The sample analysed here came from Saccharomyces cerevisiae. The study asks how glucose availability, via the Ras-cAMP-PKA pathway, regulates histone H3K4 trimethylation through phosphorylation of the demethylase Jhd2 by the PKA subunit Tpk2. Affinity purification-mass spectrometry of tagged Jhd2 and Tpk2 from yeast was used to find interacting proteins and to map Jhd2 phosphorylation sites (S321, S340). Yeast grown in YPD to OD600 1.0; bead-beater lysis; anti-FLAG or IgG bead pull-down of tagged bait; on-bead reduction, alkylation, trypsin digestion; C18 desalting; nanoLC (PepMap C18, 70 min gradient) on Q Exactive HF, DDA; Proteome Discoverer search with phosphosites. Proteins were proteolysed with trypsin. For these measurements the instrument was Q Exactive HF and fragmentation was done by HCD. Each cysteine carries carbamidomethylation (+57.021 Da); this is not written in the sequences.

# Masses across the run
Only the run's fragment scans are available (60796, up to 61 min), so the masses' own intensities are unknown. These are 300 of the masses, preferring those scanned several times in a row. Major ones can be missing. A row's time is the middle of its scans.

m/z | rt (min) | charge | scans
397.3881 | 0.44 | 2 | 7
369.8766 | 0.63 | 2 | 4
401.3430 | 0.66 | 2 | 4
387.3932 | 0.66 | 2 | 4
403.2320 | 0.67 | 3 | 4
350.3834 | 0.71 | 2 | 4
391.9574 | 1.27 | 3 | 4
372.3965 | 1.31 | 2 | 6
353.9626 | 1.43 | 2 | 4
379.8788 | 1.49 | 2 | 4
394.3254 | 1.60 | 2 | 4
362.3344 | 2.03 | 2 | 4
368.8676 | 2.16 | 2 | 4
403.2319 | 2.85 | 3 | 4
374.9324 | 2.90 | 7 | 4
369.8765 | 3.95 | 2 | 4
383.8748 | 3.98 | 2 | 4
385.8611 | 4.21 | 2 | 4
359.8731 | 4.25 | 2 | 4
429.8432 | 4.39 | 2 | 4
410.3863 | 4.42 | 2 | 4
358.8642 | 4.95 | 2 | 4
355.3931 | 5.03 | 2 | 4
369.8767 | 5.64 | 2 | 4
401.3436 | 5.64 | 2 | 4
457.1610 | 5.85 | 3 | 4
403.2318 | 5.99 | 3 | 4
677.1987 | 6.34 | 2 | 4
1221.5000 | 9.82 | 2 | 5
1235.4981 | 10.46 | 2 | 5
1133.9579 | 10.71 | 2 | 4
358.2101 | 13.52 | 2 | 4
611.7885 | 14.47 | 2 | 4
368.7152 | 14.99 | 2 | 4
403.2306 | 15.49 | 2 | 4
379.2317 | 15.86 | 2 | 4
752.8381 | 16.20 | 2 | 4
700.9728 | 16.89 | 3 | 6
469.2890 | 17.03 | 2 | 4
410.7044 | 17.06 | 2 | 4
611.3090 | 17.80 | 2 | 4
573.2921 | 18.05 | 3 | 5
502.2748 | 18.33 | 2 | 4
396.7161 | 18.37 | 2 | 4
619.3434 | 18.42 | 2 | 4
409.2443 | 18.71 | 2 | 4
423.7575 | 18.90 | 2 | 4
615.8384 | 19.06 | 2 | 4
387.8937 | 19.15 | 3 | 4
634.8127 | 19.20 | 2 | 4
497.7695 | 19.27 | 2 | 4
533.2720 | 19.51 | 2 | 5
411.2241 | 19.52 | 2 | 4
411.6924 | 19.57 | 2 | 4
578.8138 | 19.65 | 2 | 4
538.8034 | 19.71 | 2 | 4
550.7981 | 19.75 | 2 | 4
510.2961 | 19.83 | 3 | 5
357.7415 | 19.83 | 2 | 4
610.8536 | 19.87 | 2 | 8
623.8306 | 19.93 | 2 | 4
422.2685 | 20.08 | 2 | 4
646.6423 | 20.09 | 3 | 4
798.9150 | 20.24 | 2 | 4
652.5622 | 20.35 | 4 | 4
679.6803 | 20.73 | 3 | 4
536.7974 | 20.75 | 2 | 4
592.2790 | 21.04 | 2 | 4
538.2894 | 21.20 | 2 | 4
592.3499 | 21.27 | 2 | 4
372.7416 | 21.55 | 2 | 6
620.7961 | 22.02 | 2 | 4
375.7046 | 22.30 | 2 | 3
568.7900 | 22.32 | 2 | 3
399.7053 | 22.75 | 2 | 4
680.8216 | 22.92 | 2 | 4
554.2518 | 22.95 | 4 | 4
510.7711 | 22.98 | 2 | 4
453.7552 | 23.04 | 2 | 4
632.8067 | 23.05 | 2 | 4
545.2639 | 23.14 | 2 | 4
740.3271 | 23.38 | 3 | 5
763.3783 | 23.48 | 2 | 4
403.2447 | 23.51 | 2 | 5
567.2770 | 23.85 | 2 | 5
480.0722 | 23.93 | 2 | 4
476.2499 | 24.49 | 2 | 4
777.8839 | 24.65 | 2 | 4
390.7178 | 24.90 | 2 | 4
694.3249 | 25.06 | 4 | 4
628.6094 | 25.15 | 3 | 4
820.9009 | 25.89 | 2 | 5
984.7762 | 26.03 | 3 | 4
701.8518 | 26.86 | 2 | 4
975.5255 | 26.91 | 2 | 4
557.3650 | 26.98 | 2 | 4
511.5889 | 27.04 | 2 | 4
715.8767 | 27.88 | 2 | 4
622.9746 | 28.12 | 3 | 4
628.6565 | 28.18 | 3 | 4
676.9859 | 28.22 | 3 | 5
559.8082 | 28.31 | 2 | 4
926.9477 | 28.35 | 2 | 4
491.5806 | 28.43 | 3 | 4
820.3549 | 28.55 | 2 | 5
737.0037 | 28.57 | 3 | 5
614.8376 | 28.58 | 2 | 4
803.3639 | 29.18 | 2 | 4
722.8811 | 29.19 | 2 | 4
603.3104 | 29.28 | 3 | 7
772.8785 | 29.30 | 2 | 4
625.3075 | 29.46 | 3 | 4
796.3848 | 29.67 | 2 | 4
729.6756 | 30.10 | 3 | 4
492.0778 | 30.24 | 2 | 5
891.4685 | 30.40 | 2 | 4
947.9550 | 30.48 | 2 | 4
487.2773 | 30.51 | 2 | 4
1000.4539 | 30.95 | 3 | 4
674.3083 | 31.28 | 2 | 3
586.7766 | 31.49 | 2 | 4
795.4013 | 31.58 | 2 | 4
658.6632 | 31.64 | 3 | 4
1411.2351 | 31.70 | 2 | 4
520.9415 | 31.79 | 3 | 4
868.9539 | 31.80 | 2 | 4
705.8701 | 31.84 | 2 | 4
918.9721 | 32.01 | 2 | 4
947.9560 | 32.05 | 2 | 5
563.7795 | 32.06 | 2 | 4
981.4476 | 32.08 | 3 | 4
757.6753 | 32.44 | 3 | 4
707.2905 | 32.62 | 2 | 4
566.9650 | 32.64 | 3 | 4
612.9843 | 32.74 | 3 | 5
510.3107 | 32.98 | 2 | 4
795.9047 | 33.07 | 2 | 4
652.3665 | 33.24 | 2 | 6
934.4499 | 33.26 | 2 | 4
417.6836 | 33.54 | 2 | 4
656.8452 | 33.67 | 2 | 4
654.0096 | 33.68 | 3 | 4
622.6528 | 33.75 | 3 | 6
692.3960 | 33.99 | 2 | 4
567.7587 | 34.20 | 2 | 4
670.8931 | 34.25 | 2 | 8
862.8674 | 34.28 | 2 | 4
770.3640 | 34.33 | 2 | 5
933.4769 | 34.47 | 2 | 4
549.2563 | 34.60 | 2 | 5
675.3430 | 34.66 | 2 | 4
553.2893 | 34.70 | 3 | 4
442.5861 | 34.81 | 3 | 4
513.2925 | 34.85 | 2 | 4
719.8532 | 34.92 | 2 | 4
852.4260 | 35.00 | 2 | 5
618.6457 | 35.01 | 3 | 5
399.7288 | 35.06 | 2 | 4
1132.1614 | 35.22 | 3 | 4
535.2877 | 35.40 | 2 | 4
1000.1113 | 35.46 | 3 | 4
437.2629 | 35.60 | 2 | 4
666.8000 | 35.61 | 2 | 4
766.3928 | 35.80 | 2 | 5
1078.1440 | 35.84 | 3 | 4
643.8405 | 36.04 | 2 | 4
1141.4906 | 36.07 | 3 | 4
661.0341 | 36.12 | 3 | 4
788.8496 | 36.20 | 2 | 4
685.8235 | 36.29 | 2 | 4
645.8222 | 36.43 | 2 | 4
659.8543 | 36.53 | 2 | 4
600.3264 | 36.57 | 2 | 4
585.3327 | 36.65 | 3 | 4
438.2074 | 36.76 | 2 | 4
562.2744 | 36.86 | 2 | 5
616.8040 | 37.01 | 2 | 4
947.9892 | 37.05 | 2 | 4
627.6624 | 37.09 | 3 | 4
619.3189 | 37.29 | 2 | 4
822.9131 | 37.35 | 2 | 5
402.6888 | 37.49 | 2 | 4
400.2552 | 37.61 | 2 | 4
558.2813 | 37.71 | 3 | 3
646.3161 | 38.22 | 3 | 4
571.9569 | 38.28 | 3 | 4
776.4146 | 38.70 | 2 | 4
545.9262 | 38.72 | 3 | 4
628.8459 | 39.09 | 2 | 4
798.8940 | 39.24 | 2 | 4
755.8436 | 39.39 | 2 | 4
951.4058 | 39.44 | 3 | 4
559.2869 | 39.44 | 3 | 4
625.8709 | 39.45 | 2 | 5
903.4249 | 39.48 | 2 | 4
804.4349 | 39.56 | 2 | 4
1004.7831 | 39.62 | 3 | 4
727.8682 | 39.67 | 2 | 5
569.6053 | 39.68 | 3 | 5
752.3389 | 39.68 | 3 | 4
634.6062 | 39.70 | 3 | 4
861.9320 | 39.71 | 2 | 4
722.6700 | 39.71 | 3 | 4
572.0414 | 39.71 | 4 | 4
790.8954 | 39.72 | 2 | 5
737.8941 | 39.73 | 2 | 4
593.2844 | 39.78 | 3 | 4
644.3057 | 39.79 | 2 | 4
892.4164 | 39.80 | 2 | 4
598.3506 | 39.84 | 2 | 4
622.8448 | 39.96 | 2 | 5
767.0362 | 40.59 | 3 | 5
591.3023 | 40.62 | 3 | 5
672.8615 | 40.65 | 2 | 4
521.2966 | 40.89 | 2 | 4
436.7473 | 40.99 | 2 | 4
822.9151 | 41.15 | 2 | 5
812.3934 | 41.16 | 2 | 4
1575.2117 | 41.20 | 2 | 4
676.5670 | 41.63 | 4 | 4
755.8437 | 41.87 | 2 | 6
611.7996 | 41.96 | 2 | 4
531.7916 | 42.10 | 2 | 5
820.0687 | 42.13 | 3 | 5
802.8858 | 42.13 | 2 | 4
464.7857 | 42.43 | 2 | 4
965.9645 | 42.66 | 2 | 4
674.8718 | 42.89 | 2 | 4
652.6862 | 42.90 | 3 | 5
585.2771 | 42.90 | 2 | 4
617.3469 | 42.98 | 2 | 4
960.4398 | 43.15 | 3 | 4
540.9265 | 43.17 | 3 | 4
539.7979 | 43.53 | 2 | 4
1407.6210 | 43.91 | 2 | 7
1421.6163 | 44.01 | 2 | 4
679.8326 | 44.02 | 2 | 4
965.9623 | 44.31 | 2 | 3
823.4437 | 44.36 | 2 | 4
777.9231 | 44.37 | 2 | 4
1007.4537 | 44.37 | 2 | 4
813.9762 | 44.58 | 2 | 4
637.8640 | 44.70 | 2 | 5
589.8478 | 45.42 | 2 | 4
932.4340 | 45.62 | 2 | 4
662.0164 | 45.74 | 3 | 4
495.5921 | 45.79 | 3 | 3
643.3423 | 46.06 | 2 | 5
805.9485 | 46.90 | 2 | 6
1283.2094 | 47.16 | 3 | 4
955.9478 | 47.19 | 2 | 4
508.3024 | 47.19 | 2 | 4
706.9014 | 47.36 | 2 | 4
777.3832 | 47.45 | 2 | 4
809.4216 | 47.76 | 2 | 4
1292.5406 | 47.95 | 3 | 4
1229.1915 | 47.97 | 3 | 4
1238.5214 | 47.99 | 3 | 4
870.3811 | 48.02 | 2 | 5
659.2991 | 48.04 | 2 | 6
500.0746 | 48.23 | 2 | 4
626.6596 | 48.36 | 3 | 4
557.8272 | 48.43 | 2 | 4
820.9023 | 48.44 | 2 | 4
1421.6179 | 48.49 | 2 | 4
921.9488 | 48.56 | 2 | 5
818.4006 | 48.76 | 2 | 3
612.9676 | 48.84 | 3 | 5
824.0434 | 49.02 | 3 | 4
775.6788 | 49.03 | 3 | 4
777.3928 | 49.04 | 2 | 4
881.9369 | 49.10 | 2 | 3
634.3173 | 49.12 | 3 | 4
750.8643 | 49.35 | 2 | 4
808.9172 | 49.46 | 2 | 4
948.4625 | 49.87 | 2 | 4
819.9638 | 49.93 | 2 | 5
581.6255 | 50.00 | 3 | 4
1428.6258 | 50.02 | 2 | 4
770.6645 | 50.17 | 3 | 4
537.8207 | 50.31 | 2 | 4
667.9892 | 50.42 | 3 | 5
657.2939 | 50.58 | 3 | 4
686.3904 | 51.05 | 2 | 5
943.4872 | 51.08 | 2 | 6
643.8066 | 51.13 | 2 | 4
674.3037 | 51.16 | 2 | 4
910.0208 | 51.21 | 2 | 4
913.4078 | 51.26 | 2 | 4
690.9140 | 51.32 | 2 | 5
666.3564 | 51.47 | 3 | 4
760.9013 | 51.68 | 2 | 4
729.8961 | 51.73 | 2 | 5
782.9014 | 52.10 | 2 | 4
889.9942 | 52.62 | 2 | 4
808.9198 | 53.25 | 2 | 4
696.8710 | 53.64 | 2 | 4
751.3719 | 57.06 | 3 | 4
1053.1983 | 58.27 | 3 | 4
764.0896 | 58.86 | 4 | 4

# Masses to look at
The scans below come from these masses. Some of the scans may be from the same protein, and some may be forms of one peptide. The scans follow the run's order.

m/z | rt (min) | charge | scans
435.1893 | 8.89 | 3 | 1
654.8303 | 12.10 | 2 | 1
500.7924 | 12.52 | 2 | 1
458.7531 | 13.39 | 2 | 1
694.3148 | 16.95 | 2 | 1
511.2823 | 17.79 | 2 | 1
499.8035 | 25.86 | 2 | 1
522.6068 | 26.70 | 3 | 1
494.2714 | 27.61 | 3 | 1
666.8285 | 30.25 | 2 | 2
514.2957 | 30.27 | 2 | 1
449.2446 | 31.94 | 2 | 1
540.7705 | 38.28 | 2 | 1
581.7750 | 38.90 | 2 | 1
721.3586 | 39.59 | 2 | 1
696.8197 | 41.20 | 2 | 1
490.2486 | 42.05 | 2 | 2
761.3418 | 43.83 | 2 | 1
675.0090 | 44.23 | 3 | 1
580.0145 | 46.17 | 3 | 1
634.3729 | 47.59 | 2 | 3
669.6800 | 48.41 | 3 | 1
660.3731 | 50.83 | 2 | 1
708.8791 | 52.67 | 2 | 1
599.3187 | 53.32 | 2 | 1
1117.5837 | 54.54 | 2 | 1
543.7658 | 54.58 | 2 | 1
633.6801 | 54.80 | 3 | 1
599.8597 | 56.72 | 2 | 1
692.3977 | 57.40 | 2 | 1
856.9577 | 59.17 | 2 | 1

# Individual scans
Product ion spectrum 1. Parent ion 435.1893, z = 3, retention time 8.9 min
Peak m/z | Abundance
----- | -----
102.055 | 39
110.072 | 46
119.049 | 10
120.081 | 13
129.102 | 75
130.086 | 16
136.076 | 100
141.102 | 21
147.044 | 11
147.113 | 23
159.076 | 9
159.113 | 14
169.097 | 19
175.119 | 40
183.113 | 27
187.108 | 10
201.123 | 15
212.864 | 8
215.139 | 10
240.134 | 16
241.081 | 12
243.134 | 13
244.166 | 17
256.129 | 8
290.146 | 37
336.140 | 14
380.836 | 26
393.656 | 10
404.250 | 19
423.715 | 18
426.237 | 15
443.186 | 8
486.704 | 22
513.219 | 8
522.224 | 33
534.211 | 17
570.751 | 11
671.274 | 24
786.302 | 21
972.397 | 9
Peaks accounted for: 136.076: Imm-Y, 110.072: Imm-H, 175.119: y1, 102.055: Imm-E, 290.146: y2, 522.224: y9²⁺, 380.836: y10³⁺, 671.274: y5, 486.704: y8²⁺, 786.302: y6, 141.102: internal PA-CO, 169.097: internal PA, 534.211: y4, 159.113: internal SV-CO, 336.140: y5²⁺, 570.751: y10²⁺, 393.656: y6²⁺, 187.108: internal SV, 972.397: y8, 159.076: internal AS, 513.219: y9-H2O²⁺, 256.129: internal PAS, 443.186: y7²⁺
Best hit: YPASVDHEDDR
Assignment confidence: secure, 99%
From: Acetyl-CoA carboxylase (ACC1, Q00955)

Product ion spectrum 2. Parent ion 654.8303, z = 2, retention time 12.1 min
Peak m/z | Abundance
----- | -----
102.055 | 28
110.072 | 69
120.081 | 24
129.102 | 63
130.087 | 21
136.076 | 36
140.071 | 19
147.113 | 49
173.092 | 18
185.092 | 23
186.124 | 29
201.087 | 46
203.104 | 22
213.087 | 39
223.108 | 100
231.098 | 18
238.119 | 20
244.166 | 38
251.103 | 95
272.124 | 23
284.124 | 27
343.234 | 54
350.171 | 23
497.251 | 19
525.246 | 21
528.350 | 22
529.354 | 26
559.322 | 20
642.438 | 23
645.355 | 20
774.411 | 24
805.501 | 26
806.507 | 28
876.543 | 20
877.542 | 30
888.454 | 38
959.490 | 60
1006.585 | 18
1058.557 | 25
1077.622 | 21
Peaks accounted for: 223.108: a2, 251.103: b2, 959.490: y9, 888.454: y8, 136.076: Imm-Y, 1058.557: y10, 774.411: y7, 350.171: b3, 272.124: internal SSP, 559.322: y5
Best hit: SYVANSQSSPLR
Assignment confidence: probable, 90%
From: Acetyl-CoA carboxylase (ACC1, Q00955)

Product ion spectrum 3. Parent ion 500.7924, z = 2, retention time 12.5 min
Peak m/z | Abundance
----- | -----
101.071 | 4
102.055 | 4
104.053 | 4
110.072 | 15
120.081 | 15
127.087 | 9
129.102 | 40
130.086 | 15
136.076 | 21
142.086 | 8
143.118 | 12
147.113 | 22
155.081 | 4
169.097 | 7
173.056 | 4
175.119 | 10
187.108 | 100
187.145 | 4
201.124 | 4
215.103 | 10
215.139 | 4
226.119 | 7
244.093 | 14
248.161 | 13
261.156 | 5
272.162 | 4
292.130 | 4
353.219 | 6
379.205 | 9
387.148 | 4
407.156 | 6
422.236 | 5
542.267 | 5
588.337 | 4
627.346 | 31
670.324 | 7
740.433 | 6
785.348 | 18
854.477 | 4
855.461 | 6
Peaks accounted for: 129.102: y1-H2O, 627.346: b5, 147.113: y1, 130.086: y1-NH3, 740.433: b6, 261.156: y2, 854.477: b7, 102.055: Imm-E
Best hit: REILDLNK
Assignment confidence: uncertain, 55%
From: Acetyl-CoA carboxylase (ACC1, Q00955), if the peptide is right

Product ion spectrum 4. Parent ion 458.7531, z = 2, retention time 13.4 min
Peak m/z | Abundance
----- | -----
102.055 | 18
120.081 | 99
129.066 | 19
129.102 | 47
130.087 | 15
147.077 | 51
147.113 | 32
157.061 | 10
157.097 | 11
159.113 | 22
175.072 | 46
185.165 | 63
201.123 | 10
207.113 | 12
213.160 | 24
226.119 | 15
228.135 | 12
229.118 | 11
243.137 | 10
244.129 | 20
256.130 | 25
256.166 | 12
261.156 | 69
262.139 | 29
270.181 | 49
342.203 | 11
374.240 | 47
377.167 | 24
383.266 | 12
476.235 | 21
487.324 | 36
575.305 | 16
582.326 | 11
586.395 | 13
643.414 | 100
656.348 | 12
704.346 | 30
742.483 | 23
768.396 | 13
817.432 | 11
Peaks accounted for: none made
Best hit: no confident match

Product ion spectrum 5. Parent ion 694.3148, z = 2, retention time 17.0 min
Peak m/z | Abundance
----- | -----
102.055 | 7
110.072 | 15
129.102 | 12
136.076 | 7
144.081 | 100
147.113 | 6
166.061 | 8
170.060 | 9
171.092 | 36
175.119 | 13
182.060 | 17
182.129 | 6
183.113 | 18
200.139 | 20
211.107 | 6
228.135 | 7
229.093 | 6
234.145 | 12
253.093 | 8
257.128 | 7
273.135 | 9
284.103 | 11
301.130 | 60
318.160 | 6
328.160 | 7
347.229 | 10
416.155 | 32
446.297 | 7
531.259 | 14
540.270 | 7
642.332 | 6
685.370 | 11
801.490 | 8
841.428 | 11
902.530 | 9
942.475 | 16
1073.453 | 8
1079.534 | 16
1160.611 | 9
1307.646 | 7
Peaks accounted for: 175.119: y1, 1073.453: y9, 136.076: Imm-Y, 102.055: Imm-E
Best hit: KWAYETFGDDR
Assignment confidence: uncertain, 60%
From: Acetyl-CoA carboxylase (ACC1, Q00955), if the peptide is right
Another precursor seems to contribute: QVEETGANIVLSK [z=2] - 147.113: y1, 228.135: b2, 234.145: y2, 347.229: y3, 446.297: y4, 902.530: y9, 1160.611: y11

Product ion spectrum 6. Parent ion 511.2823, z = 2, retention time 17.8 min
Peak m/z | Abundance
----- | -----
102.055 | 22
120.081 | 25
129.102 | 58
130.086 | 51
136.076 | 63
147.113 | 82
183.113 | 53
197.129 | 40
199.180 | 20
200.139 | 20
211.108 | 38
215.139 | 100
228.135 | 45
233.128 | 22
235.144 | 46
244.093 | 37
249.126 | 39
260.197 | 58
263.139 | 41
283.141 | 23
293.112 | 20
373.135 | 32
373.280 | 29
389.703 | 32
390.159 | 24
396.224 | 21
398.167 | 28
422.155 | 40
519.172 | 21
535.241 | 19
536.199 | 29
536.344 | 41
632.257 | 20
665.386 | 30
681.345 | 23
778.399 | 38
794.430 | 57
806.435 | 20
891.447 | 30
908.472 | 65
Peaks accounted for: 147.113: y1, 908.472: y7, 136.076: Imm-Y, 260.197: y2, 129.102: y1-H2O, 794.430: y6, 130.086: y1-NH3, 228.135: b2, 536.344: y4, 422.155: internal EEY, 211.108: b2-NH3, 244.093: internal NE, 373.135: internal NEE, 891.447: y7-NH3, 665.386: y5, 536.199: internal NEEY, 373.280: y3, 102.055: Imm-E, 200.139: a2, 632.257: b5-NH3, 293.112: internal EY, 535.241: internal EEYL
Best hit: LNEEYLIK
Assignment confidence: secure, 99%
From: Acetyl-CoA carboxylase (ACC1, Q00955)

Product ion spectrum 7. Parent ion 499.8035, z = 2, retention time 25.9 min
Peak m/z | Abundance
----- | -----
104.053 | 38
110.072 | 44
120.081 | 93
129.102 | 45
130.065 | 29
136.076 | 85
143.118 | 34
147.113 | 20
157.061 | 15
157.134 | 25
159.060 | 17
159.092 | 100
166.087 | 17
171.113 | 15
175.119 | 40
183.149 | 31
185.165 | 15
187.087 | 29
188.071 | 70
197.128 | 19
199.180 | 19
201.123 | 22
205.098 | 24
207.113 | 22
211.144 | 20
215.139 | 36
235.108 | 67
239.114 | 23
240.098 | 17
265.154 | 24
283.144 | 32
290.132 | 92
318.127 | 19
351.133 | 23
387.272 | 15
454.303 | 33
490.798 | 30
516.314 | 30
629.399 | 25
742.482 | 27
Peaks accounted for: 175.119: y1, 516.314: y4, 490.798: prec-H2O²⁺, 742.482: y6, 629.399: y5, 239.114: b2-H2O, 240.098: b2-NH3, 387.272: y3
Best hit: QQLIEVLR
Assignment confidence: secure, 99%
From: Acetyl-CoA carboxylase (ACC1, Q00955)

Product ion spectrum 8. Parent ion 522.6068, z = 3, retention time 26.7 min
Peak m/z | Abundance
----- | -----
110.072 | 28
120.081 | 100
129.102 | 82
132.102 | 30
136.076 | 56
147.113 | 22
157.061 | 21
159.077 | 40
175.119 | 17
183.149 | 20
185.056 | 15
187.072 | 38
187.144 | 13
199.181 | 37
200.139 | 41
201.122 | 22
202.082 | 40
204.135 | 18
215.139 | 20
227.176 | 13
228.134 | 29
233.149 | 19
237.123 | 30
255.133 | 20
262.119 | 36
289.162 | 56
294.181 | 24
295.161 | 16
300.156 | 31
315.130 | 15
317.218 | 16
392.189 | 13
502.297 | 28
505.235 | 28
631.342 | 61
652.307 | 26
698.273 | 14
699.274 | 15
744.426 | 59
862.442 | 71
Peaks accounted for: 120.081: Imm-F, 862.442: y7, 289.162: y2, 202.082: b2, 505.235: y4, 652.307: y5, 175.119: y1, 185.056: b2-NH3
Best hit: SNFNIKPIFTDNR
Assignment confidence: secure, 99%
From: Acetyl-CoA carboxylase (ACC1, Q00955)

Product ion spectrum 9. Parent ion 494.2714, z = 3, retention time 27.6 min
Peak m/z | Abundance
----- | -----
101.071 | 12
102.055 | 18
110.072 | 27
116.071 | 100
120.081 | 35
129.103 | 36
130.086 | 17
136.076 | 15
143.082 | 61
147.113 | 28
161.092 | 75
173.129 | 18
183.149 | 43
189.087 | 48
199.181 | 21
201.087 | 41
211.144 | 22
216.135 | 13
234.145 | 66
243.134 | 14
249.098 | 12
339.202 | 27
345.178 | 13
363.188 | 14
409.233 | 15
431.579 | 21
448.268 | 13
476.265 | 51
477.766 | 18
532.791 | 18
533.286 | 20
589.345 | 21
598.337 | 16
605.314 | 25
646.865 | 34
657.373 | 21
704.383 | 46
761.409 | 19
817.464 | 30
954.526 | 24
Peaks accounted for: 161.092: a2, 234.145: y2, 476.265: internal PLQH, 189.087: b2, 704.383: y6, 183.149: internal PL-CO, 129.103: y1-H2O, 646.865: y11²⁺, 817.464: y7, 147.113: y1, 339.202: internal PLQ, 110.072: Imm-H, 605.314: y5, 954.526: y8, 211.144: internal PL, 431.579: y11³⁺, 589.345: internal PLQHI, 533.286: y9-NH3²⁺, 477.766: y8²⁺, 102.055: Imm-E, 532.791: y9-H2O²⁺, 130.086: y1-NH3, 598.337: y10²⁺, 409.233: y7²⁺, 363.188: y3, 243.134: internal EL, 216.135: y2-H2O, 345.178: y3-H2O, 101.071: Imm-Q
Best hit: STPLQHIVELESK
Assignment confidence: secure, 99%
From: Acetyl-CoA carboxylase (ACC1, Q00955)

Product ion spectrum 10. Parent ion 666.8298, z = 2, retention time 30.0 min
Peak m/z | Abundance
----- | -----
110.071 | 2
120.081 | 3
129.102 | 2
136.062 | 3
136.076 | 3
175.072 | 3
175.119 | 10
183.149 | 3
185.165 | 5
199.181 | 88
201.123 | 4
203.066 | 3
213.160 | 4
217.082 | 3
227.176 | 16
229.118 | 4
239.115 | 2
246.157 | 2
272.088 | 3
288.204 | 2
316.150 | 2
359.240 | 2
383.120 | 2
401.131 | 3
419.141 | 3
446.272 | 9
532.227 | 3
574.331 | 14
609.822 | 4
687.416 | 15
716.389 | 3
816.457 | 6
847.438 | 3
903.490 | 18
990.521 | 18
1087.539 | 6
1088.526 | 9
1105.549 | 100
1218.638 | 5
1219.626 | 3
Peaks accounted for: 175.119: y1, 229.118: b2, 201.123: a2, 716.389: y6, 847.438: y7, 246.157: y2
Best hit: LDEQMEELVAR
Assignment confidence: probable, 90%
From: Acetyl-CoA carboxylase (ACC1, Q00955)

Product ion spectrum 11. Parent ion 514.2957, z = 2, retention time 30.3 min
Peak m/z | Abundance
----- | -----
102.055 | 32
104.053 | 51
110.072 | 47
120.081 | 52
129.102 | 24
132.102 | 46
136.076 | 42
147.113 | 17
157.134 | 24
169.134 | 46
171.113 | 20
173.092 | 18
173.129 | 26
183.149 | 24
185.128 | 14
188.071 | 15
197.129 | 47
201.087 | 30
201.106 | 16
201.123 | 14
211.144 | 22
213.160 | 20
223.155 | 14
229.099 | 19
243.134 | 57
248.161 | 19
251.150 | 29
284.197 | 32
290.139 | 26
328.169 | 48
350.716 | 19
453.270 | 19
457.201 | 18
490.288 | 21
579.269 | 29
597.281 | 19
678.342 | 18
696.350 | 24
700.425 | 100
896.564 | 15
Peaks accounted for: 700.425: y6, 104.053: Imm-M, 328.169: b3, 102.055: Imm-E, 129.102: y1-H2O, 490.288: y4, 453.270: internal PILE, 350.716: y6²⁺, 229.099: b2, 248.161: y2, 147.113: y1, 201.106: a2
Best hit: MPVPILETK
Assignment confidence: secure, 98%
From: Acetyl-CoA carboxylase (ACC1, Q00955)

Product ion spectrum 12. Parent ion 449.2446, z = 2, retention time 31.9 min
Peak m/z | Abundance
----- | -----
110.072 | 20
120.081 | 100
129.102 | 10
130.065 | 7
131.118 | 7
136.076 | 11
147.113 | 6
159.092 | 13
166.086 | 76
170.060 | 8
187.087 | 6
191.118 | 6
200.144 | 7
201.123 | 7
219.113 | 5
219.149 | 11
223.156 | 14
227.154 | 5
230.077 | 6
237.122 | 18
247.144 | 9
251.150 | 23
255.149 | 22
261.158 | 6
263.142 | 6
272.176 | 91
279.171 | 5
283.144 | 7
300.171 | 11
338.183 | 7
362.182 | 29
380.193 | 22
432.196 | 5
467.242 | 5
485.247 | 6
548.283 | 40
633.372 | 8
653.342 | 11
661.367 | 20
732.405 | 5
Peaks accounted for: 120.081: Imm-F, 166.086: y1, 548.283: b5, 362.182: b3-H2O, 251.150: b2, 380.193: b3, 661.367: b6, 110.072: Imm-H, 237.122: y2, 223.156: a2, 633.372: a6, 732.405: b7, 219.113: y2-H2O
Best hit: HIEPALAF
Assignment confidence: secure, 98%
From: Acetyl-CoA carboxylase (ACC1, Q00955)

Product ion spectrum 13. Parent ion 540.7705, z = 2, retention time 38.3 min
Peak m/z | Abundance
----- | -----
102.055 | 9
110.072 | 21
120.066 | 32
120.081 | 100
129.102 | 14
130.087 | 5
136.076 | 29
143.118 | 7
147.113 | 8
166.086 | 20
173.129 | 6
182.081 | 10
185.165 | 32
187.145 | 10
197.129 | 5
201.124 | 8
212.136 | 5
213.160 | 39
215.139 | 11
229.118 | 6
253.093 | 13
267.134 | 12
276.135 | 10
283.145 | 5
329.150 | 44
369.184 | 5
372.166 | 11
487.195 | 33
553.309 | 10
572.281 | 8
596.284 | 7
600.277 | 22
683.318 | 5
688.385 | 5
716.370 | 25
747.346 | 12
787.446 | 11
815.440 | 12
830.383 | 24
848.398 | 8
Peaks accounted for: 120.081: Imm-F, 487.195: b4, 120.066: y1, 136.076: Imm-Y, 830.383: b7-H2O, 600.277: b5, 110.072: Imm-H, 253.093: internal HD, 747.346: b6, 215.139: y2-H2O, 372.166: b3, 102.055: y1-H2O, 572.281: a5, 201.124: internal DI-CO, 848.398: b7, 229.118: internal DI
Best hit: AYHDIFTIT
Assignment confidence: secure, 99%
From: Acetyl-CoA carboxylase (ACC1, Q00955)

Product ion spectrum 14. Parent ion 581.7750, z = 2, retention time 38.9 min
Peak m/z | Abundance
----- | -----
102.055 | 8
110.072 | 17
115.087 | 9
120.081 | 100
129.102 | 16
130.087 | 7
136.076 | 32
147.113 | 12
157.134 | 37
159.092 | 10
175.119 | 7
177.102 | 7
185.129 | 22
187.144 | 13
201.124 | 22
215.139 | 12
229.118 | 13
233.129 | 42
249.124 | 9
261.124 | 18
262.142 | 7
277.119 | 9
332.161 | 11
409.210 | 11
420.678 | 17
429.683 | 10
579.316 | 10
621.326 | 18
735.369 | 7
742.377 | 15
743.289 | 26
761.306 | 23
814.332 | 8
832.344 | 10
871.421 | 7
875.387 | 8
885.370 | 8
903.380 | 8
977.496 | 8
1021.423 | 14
Peaks accounted for: 120.081: Imm-F, 136.076: Imm-Y, 129.102: y1-H2O, 742.377: y6, 147.113: y1, 409.210: y3, 579.316: y5, 102.055: Imm-E, 871.421: y7, 262.142: y2, 130.087: y1-NH3
Best hit: SGFEYGLFDK
Assignment confidence: probable, 95%
From: Acetyl-CoA carboxylase (ACC1, Q00955)

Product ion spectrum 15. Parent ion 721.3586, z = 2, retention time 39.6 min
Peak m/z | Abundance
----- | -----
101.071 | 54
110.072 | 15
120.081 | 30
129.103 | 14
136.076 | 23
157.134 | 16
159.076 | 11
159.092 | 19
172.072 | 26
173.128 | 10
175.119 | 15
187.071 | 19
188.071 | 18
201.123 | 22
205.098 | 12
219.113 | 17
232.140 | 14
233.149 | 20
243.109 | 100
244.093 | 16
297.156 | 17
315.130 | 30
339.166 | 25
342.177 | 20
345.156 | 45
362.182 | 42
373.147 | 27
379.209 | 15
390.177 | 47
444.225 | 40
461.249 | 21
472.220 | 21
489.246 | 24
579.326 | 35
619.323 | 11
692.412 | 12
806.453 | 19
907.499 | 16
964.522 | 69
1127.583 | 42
Peaks accounted for: 964.522: y9, 101.071: Imm-Q, 362.182: y3-NH3, 1127.583: y10, 579.326: y5, 120.081: Imm-F, 315.130: b3, 136.076: Imm-Y, 806.453: y7, 187.071: b2, 907.499: y8, 379.209: y3, 175.119: y1, 232.140: y2, 692.412: y6, 619.323: y11-H2O²⁺, 159.076: a2
Best hit: ADQYGTNISLFGR
Assignment confidence: secure, 99%
From: Acetyl-CoA carboxylase (ACC1, Q00955)

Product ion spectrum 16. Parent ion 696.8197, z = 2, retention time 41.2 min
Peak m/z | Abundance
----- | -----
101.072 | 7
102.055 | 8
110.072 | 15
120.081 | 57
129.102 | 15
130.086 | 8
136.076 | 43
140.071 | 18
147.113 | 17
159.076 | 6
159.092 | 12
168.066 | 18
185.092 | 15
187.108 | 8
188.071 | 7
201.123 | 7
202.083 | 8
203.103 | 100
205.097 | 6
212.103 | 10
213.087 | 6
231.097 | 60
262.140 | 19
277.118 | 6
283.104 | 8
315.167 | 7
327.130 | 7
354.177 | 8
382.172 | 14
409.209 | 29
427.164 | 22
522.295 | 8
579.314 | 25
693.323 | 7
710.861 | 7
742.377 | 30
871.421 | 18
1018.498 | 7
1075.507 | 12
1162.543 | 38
Compared with scan 14, this peptide measures about 230.09 Da heavier. The peaks in common include scan 14's y1, y2, y3, y5, y6 and y7.
Peaks accounted for: 203.103: a2, 231.097: b2, 120.081: Imm-F, 136.076: Imm-Y, 1162.543: y10, 742.377: y6, 409.209: y3, 579.314: y5, 262.140: y2, 871.421: y7, 147.113: y1, 129.102: y1-H2O, 1075.507: y9, 130.086: y1-NH3, 102.055: Imm-E, 522.295: y4, 1018.498: y8, 205.097: internal GF, 213.087: b2-H2O, 277.118: internal FE
Best hit: TESGFEYGLFDK
Assignment confidence: secure, 99%
From: Acetyl-CoA carboxylase (ACC1, Q00955)

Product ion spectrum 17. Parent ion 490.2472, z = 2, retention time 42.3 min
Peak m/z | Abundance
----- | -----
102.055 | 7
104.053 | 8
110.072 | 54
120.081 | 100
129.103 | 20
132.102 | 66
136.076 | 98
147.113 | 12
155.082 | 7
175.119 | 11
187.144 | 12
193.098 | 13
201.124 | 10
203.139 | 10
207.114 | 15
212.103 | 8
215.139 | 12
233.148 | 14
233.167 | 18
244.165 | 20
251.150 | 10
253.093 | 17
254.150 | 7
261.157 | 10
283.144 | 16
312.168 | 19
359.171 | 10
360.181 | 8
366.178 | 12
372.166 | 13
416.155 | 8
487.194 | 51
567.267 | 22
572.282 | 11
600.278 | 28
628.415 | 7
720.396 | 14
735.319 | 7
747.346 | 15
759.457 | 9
Against scan 13, this peptide measures about 101.05 Da lighter. Shared peaks include that scan's b3, b4, b5 and b6.
Peaks accounted for: 120.081: Imm-F, 136.076: Imm-Y, 132.102: y1, 110.072: Imm-H, 487.194: b4, 600.278: b5, 253.093: internal HD, 207.114: a2, 747.346: b6, 233.148: y2, 372.166: b3, 215.139: y2-H2O, 366.178: internal HDI, 572.282: a5, 416.155: internal YHD
Best hit: AYHDIFTI
Assignment confidence: secure, 98%
From: Acetyl-CoA carboxylase (ACC1, Q00955)

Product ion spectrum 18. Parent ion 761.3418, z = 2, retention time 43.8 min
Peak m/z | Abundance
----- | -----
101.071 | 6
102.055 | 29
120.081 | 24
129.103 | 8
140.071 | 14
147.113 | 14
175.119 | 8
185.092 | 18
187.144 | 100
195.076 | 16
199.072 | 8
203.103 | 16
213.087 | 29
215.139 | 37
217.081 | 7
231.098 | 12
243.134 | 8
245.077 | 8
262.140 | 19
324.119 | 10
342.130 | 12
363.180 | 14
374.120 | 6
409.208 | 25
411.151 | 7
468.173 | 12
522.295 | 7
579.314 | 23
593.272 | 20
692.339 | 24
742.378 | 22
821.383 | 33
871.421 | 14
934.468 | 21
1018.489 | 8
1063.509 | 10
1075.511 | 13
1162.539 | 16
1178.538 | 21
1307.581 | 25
Compared with scan 16, this peptide measures about 129.04 Da heavier. Recurring here: scan 16's y3, y4, y5, y6, y7, y8, y9 and y10.
Peaks accounted for: 213.087: b2-H2O, 102.055: a1, 409.208: y3, 120.081: Imm-F, 579.314: y5, 742.378: y6, 262.140: y2, 203.103: a2, 1162.539: y10, 147.113: y1, 871.421: y7, 363.180: y6-NH3²⁺, 1075.511: y9, 342.130: b3-H2O, 231.098: b2, 129.103: y1-H2O, 199.072: internal ES-H2O, 1018.489: y8, 522.295: y4, 217.081: internal ES
Best hit: ETESGFEYGLFDK
Assignment confidence: secure, 99%
From: Acetyl-CoA carboxylase (ACC1, Q00955)

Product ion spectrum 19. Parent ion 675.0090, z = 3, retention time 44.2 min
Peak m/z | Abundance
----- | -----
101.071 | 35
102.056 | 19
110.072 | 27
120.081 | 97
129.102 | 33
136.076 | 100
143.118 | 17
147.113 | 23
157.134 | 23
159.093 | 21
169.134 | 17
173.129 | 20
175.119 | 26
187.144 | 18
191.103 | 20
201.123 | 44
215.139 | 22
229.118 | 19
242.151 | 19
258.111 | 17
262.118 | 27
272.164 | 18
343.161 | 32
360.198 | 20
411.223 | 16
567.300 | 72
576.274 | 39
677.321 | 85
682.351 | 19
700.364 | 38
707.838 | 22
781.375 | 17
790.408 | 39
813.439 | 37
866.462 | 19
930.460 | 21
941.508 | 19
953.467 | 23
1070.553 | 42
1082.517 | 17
Peaks accounted for: 136.076: Imm-Y, 677.321: y6, 201.123: internal IS, 1070.553: b9, 576.274: y5, 790.408: y7, 700.364: b6, 813.439: b7, 101.071: Imm-Q, 175.119: y1, 953.467: y8, 215.139: internal LT, 360.198: y3, 173.129: internal IS-CO, 229.118: internal DI, 102.056: Imm-E, 682.351: b6-H2O, 941.508: b8, 242.151: internal IQ, 187.144: internal LT-CO, 1082.517: y9, 258.111: internal QE
Best hit: IRDDISIQEYLTSEANR
Assignment confidence: secure, 99%
From: Acetyl-CoA carboxylase (ACC1, Q00955)

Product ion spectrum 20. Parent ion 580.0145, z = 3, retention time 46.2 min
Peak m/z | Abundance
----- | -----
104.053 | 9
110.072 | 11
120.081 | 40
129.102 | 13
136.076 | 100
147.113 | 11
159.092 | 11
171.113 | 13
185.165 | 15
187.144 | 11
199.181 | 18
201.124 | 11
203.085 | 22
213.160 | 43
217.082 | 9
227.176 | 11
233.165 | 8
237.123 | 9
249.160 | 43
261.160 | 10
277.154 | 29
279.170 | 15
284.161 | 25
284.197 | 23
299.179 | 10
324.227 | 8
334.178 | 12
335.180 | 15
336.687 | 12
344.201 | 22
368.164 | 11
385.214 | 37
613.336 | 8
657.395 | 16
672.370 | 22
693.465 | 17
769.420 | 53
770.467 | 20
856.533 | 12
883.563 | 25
Peaks accounted for: 136.076: Imm-Y, 769.420: y7, 120.081: b2-H2O²⁺, 385.214: y7²⁺, 672.370: y6, 693.465: b6, 336.687: y6²⁺, 856.533: b7, 324.227: internal PII
Best hit: KQPIIIYIPPTGELR
Assignment confidence: favoured, 75%
From: Acetyl-CoA carboxylase (ACC1, Q00955), if the peptide is right

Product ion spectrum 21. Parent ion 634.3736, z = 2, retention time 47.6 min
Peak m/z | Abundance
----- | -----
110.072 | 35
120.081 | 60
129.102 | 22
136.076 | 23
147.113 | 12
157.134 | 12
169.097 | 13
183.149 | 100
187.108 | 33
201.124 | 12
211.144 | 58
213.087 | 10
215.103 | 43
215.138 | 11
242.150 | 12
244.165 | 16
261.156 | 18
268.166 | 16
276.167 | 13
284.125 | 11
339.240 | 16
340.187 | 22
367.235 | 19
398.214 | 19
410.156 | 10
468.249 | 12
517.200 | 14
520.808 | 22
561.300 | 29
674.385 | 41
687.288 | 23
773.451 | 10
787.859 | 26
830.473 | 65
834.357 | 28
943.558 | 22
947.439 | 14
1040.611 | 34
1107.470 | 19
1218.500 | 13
Peaks accounted for: 830.473: y8, 674.385: y6, 1040.611: y10, 561.300: y5, 520.808: y10²⁺, 943.558: y9, 367.235: internal PLGV, 268.166: internal GIP, 276.167: y2, 773.451: y7
Best hit: GGIPLGVIGVETR
Assignment confidence: secure, 99%
From: Acetyl-CoA carboxylase (ACC1, Q00955)

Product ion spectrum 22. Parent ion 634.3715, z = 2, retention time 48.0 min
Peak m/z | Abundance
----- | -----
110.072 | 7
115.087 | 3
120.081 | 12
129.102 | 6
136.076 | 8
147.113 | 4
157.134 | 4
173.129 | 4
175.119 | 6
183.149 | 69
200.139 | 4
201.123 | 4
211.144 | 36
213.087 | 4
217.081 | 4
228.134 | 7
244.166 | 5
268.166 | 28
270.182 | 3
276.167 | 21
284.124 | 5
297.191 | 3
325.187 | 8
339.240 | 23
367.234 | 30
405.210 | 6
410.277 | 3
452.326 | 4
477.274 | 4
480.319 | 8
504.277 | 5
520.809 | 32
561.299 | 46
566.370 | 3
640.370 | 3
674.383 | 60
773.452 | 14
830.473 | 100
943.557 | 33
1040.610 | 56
Same precursor as scan 21 and at about the same time. Recurring here: scan 21's y2, y5, y6, y7, y8, y9, y10 and y10²⁺.
Peaks accounted for: 830.473: y8, 183.149: internal IP-CO, 674.383: y6, 1040.610: y10, 561.299: y5, 211.144: internal IP, 943.557: y9, 520.809: y10²⁺, 367.234: internal PLGV, 268.166: internal GIP, 276.167: y2, 773.452: y7, 480.319: internal PLGVI, 325.187: b4, 228.134: b3, 405.210: y3, 175.119: y1, 504.277: y4, 200.139: a3, 297.191: a4, 270.182: internal LGV
Best hit: GGIPLGVIGVETR
Assignment confidence: secure, 99%
From: Acetyl-CoA carboxylase (ACC1, Q00955)

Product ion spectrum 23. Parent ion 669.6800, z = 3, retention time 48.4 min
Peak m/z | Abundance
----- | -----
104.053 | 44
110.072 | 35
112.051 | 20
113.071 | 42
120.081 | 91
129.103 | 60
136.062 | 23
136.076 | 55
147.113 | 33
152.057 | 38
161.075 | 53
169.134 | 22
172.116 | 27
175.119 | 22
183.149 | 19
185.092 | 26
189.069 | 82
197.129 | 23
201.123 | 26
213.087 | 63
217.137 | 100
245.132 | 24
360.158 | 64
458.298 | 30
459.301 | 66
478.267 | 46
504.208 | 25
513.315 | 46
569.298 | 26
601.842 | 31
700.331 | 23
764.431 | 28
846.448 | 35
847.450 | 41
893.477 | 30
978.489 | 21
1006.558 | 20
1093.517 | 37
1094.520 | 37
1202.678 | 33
Peaks accounted for: 120.081: Imm-F, 189.069: b2, 360.158: internal PDF, 129.103: y1-H2O, 136.076: Imm-Y, 161.075: a2, 478.267: y4, 104.053: Imm-M, 147.113: y1, 1202.678: y11, 601.842: y11²⁺, 893.477: y8, 764.431: y7, 569.298: y16³⁺, 504.208: internal PDFGS, 1006.558: y9
Best hit: GMLPDFGSPVIEGTKPAYK
Assignment confidence: probable, 90%
From: Acetyl-CoA carboxylase (ACC1, Q00955)

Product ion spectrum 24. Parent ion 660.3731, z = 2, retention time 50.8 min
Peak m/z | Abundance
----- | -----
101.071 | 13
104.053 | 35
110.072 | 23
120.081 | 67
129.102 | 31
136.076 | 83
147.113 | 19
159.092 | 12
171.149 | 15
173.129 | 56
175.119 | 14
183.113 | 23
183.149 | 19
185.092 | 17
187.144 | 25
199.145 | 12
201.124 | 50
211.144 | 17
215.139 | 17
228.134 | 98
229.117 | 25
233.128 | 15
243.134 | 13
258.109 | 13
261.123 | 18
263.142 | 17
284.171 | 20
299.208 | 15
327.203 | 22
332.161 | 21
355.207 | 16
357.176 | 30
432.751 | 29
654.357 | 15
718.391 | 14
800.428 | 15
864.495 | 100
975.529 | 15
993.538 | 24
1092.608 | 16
Peaks accounted for: 864.495: y8, 228.134: b3, 129.102: y1-H2O, 432.751: y8²⁺, 993.538: y9, 110.072: Imm-H, 327.203: b4, 284.171: y2, 147.113: y1, 1092.608: y10, 355.207: y3, 975.529: y9-H2O, 299.208: a4, 654.357: y6, 101.071: a2
Best hit: GAVVEPLADIAHK
Assignment confidence: probable, 90%
From: Acetyl-CoA carboxylase (ACC1, Q00955)

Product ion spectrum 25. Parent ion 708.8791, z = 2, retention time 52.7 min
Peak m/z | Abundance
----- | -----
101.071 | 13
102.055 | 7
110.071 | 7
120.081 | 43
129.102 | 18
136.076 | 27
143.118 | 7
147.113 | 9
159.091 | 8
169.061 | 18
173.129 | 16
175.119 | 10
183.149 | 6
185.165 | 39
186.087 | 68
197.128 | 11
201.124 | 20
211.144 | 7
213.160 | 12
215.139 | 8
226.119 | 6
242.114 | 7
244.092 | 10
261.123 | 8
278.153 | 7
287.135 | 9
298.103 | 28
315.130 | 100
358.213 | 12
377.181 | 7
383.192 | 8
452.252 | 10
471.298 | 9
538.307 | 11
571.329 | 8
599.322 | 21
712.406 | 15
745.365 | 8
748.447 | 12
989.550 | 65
Peaks accounted for: 315.130: b3, 186.087: b2, 989.550: y9, 120.081: Imm-F, 298.103: b3-NH3, 599.322: internal PGSPIF, 169.061: b2-NH3, 129.102: y1-H2O, 748.447: y6, 358.213: internal PIF, 538.307: y4, 452.252: internal PGSPI, 244.092: internal NE, 147.113: y1, 471.298: internal PIFI, 287.135: a3, 242.114: internal PGS, 102.055: Imm-E, 211.144: internal IP, 278.153: y2, 183.149: internal IP-CO
Best hit: ANEIPGSPIFIMK
Assignment confidence: secure, 99%
From: Acetyl-CoA carboxylase (ACC1, Q00955)

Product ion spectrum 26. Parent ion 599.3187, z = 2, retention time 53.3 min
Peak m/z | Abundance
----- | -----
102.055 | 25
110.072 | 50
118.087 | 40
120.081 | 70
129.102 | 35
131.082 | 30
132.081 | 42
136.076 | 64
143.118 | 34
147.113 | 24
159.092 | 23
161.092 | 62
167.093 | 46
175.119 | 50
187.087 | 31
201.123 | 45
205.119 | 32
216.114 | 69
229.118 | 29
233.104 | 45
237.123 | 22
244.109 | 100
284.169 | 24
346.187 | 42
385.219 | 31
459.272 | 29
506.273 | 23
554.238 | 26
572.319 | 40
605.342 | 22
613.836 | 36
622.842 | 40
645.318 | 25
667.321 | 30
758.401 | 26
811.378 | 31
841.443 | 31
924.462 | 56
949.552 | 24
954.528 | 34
Peaks accounted for: 244.109: b2, 216.114: a2, 110.072: Imm-H, 129.102: y1-H2O, 954.528: y8, 385.219: y3, 841.443: y7, 147.113: y1, 284.169: y2, 159.092: Imm-W
Best hit: GWLDDLITHK
Assignment confidence: secure, 98%
From: Acetyl-CoA carboxylase (ACC1, Q00955)

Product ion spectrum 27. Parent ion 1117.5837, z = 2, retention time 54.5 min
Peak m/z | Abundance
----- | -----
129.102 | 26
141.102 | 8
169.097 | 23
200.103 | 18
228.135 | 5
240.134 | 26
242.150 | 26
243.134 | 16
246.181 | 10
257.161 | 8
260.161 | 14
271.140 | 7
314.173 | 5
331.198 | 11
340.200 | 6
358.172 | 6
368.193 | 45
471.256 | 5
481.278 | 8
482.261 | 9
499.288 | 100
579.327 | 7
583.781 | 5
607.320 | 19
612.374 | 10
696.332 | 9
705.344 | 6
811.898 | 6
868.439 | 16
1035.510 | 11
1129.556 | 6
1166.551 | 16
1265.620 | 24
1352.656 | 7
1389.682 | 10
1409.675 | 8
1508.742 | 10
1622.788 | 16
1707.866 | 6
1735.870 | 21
Peaks accounted for: 499.288: y5, 368.193: internal PAAQ, 240.134: internal PAA, 242.150: b2, 1265.620: b11, 169.097: internal PA, 1735.870: b16, 607.320: b5, 200.103: internal AQ, 1622.788: b15, 868.439: b16²⁺, 1166.551: b10, 243.134: y2-NH3, 260.161: y2, 331.198: y3, 1035.510: b9, 1508.742: b14, 612.374: y6, 696.332: b13-H2O²⁺, 482.261: y5-NH3, 1409.675: b13, 141.102: internal PA-CO, 579.327: a5, 271.140: internal GVN, 1352.656: b12, 705.344: b13²⁺, 811.898: b15²⁺, 1707.866: a16, 358.172: internal SGVN, 583.781: b10²⁺, 228.135: internal QV, 314.173: y3-NH3
Best hit: LQVEHPTTEMVSGVNLPAAQL
Assignment confidence: probable, 90%
From: Acetyl-CoA carboxylase (ACC1, Q00955)

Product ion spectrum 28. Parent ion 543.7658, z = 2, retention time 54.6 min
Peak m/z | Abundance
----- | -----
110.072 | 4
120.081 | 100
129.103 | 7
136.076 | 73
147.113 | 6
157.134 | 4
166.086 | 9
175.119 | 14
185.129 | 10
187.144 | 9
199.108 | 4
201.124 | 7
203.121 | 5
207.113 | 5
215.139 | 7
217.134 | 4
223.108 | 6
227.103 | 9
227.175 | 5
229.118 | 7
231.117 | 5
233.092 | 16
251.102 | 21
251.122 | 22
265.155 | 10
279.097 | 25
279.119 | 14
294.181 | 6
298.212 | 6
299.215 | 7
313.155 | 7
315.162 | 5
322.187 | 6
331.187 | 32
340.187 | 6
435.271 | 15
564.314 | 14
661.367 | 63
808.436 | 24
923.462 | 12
Peaks accounted for: 120.081: Imm-F, 136.076: Imm-Y, 661.367: y5, 331.187: y5²⁺, 279.097: b2, 808.436: y6, 251.102: a2, 435.271: y3, 175.119: y1, 564.314: y4, 923.462: y7, 227.103: internal PE, 340.187: internal PEL, 322.187: y2, 199.108: internal PE-CO
Best hit: YDFPELFR
Assignment confidence: secure, 99%
From: Acetyl-CoA carboxylase (ACC1, Q00955)

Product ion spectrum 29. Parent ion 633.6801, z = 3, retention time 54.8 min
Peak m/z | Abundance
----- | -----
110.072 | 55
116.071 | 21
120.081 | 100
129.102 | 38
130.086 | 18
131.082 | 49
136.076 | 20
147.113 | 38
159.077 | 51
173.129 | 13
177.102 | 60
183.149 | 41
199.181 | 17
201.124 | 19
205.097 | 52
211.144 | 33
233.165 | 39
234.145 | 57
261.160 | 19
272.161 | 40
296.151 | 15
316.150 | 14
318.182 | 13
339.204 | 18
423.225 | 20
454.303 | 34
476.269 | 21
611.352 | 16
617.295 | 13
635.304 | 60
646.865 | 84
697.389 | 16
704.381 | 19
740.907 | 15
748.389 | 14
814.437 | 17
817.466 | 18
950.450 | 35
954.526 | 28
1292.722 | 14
Against scan 9, this peptide measures about 418.23 Da heavier. The peaks in common include scan 9's y1, y2, y6, y7, y8 and y11²⁺.
Peaks accounted for: 120.081: Imm-F, 646.865: y11²⁺, 234.145: y2, 110.072: Imm-H, 159.077: b2, 131.082: a2, 183.149: internal PL-CO, 272.161: b3, 233.165: internal IF-CO, 129.102: y1-H2O, 147.113: y1, 211.144: internal PL, 954.526: y8, 476.269: y4, 261.160: internal IF, 704.381: y6, 130.086: y1-NH3, 817.466: y7, 339.204: internal PLQ, 814.437: y14²⁺, 697.389: y12²⁺, 740.907: y13²⁺, 1292.722: y11
Best hit: SAIFSTPLQHIVELESK
Assignment confidence: secure, 99%
From: Acetyl-CoA carboxylase (ACC1, Q00955)

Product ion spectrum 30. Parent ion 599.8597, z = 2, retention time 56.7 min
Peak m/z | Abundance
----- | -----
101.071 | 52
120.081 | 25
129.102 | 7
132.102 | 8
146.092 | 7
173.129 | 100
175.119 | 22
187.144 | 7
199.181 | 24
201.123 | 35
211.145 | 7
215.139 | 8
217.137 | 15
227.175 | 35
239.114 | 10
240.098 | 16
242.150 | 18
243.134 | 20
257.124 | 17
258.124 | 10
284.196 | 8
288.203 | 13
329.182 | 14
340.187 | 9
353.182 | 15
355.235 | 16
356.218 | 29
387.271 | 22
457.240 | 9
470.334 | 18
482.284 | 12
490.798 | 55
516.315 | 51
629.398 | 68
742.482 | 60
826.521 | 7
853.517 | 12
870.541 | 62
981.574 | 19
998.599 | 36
Compared with scan 7, the neutral mass is about 200.11 Da heavier. The peaks in common include that scan's y1, y3, y4, y5 and y6.
Peaks accounted for: 173.129: a2, 629.398: y5, 870.541: y7, 742.482: y6, 490.798: y8-H2O²⁺, 101.071: Imm-Q, 516.315: y4, 998.599: y8, 201.123: b2, 227.175: internal LI, 356.218: internal LIE, 199.181: internal LI-CO, 387.271: y3, 175.119: y1, 243.134: internal IE, 981.574: y8-NH3, 242.150: internal LQ, 257.124: internal QQ, 355.235: internal QLI, 329.182: b3, 288.203: y2, 853.517: y7-NH3, 457.240: b4, 215.139: internal IE-CO
Best hit: SLQQLIEVLR
Assignment confidence: secure, 99%
From: Acetyl-CoA carboxylase (ACC1, Q00955)

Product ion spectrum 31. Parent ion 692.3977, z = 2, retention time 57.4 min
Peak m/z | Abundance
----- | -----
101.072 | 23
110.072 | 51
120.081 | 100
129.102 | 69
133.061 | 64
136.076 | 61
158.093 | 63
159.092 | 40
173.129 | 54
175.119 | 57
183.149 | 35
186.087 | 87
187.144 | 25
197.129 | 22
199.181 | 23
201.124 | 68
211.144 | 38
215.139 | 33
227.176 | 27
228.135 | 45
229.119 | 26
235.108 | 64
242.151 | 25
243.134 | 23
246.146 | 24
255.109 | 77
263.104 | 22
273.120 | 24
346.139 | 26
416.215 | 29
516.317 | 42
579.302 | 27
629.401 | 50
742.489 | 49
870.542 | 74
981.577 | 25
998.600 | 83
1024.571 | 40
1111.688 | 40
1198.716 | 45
Against scan 30, the neutral mass is about 185.08 Da heavier. Shared peaks include scan 30's y1, y4, y5, y6, y7 and y8.
Peaks accounted for: 186.087: b2, 998.600: y8, 255.109: b3-H2O, 870.542: y7, 158.093: a2, 175.119: y1, 629.401: y5, 742.489: y6, 1198.716: y10, 516.317: y4, 1111.688: y9, 981.577: y8-NH3, 273.120: b3, 101.072: Imm-Q
Best hit: NASLQQLIEVLR
Assignment confidence: probable, 90%
From: Acetyl-CoA carboxylase (ACC1, Q00955)

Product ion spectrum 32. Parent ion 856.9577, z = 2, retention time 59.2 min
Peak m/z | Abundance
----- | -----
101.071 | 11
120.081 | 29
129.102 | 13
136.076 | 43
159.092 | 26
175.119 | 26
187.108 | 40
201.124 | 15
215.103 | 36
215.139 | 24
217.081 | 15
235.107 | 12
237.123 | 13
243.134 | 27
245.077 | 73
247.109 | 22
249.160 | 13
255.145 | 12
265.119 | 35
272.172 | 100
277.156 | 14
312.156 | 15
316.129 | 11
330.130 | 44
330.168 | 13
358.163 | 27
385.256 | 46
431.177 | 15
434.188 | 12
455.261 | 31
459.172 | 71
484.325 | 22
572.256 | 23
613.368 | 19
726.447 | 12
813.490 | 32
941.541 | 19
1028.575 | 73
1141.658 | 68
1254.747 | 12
Peaks accounted for: 272.172: y2, 245.077: internal DE, 1028.575: y9, 459.172: b4, 1141.658: y10, 385.256: y3, 330.130: b3, 187.108: a2, 215.103: b2, 813.490: y7, 358.163: internal DEI, 243.134: internal EI, 175.119: y1, 215.139: internal EI-CO, 572.256: b5, 484.325: y4, 941.541: y8, 613.368: y5, 312.156: internal SLE-H2O, 431.177: a4, 201.124: internal LS, 217.081: internal DE-CO, 330.168: internal SLE, 726.447: y6, 1254.747: y11, 255.145: y2-NH3, 101.071: Imm-Q
Best hit: DVDEILSQSLEVIPR
Assignment confidence: secure, 99%
From: Acetyl-CoA carboxylase (ACC1, Q00955)

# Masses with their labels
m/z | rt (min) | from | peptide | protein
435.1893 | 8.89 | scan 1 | YPASVDHEDDR | ACC1
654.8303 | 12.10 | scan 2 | SYVANSQSSPLR | ACC1
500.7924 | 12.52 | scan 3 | REILDLNK (uncertain) | ACC1, if the peptide is right
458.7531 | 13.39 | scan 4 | unlabelled | -
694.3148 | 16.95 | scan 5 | KWAYETFGDDR (uncertain) | ACC1, if the peptide is right
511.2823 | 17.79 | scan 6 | LNEEYLIK | ACC1
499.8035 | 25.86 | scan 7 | QQLIEVLR | ACC1
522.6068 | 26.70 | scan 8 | SNFNIKPIFTDNR | ACC1
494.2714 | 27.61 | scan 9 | STPLQHIVELESK | ACC1
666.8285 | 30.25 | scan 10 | LDEQMEELVAR | ACC1
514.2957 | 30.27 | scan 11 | MPVPILETK | ACC1
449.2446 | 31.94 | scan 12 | HIEPALAF | ACC1
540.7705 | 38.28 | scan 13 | AYHDIFTIT | ACC1
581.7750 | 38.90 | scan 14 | SGFEYGLFDK | ACC1
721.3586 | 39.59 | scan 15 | ADQYGTNISLFGR | ACC1
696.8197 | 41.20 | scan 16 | TESGFEYGLFDK | ACC1
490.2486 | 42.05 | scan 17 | AYHDIFTI | ACC1
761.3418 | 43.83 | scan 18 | ETESGFEYGLFDK | ACC1
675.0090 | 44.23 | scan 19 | IRDDISIQEYLTSEANR | ACC1
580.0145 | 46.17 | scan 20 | KQPIIIYIPPTGELR (uncertain) | ACC1, if the peptide is right
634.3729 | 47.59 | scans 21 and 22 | GGIPLGVIGVETR | ACC1
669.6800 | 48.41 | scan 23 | GMLPDFGSPVIEGTKPAYK | ACC1
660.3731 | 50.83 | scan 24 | GAVVEPLADIAHK | ACC1
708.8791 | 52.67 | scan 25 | ANEIPGSPIFIMK | ACC1
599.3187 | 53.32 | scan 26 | GWLDDLITHK | ACC1
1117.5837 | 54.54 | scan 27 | LQVEHPTTEMVSGVNLPAAQL | ACC1
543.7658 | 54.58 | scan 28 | YDFPELFR | ACC1
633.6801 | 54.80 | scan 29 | SAIFSTPLQHIVELESK | ACC1
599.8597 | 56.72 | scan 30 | SLQQLIEVLR | ACC1
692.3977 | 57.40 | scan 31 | NASLQQLIEVLR | ACC1
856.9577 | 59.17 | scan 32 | DVDEILSQSLEVIPR | ACC1

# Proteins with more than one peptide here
- Scans 1, 2, 6, 7, 8, 9, 10, 11, 12, 13, 14, 15, 16, 17, 18, 19, 21, 22, 23, 24, 25, 26, 27, 28, 29, 30, 31 and 32: 27 peptides of Acetyl-CoA carboxylase (ACC1, Q00955). These scans cover residues 279-291, 305-317, 384-404, 560-569, 783-801, 823-834, 858-868, 901-913, 1000-1016, 1162-1173, 1185-1199, 1291-1298, 1306-1318, 1347-1363, 1509-1516, 1718-1726, 1816-1824, 1851-1863, 1885-1897, 2130-2137 and 2159-2169 of its 2233 residues. Scans 3, 5 and 20 may belong here too.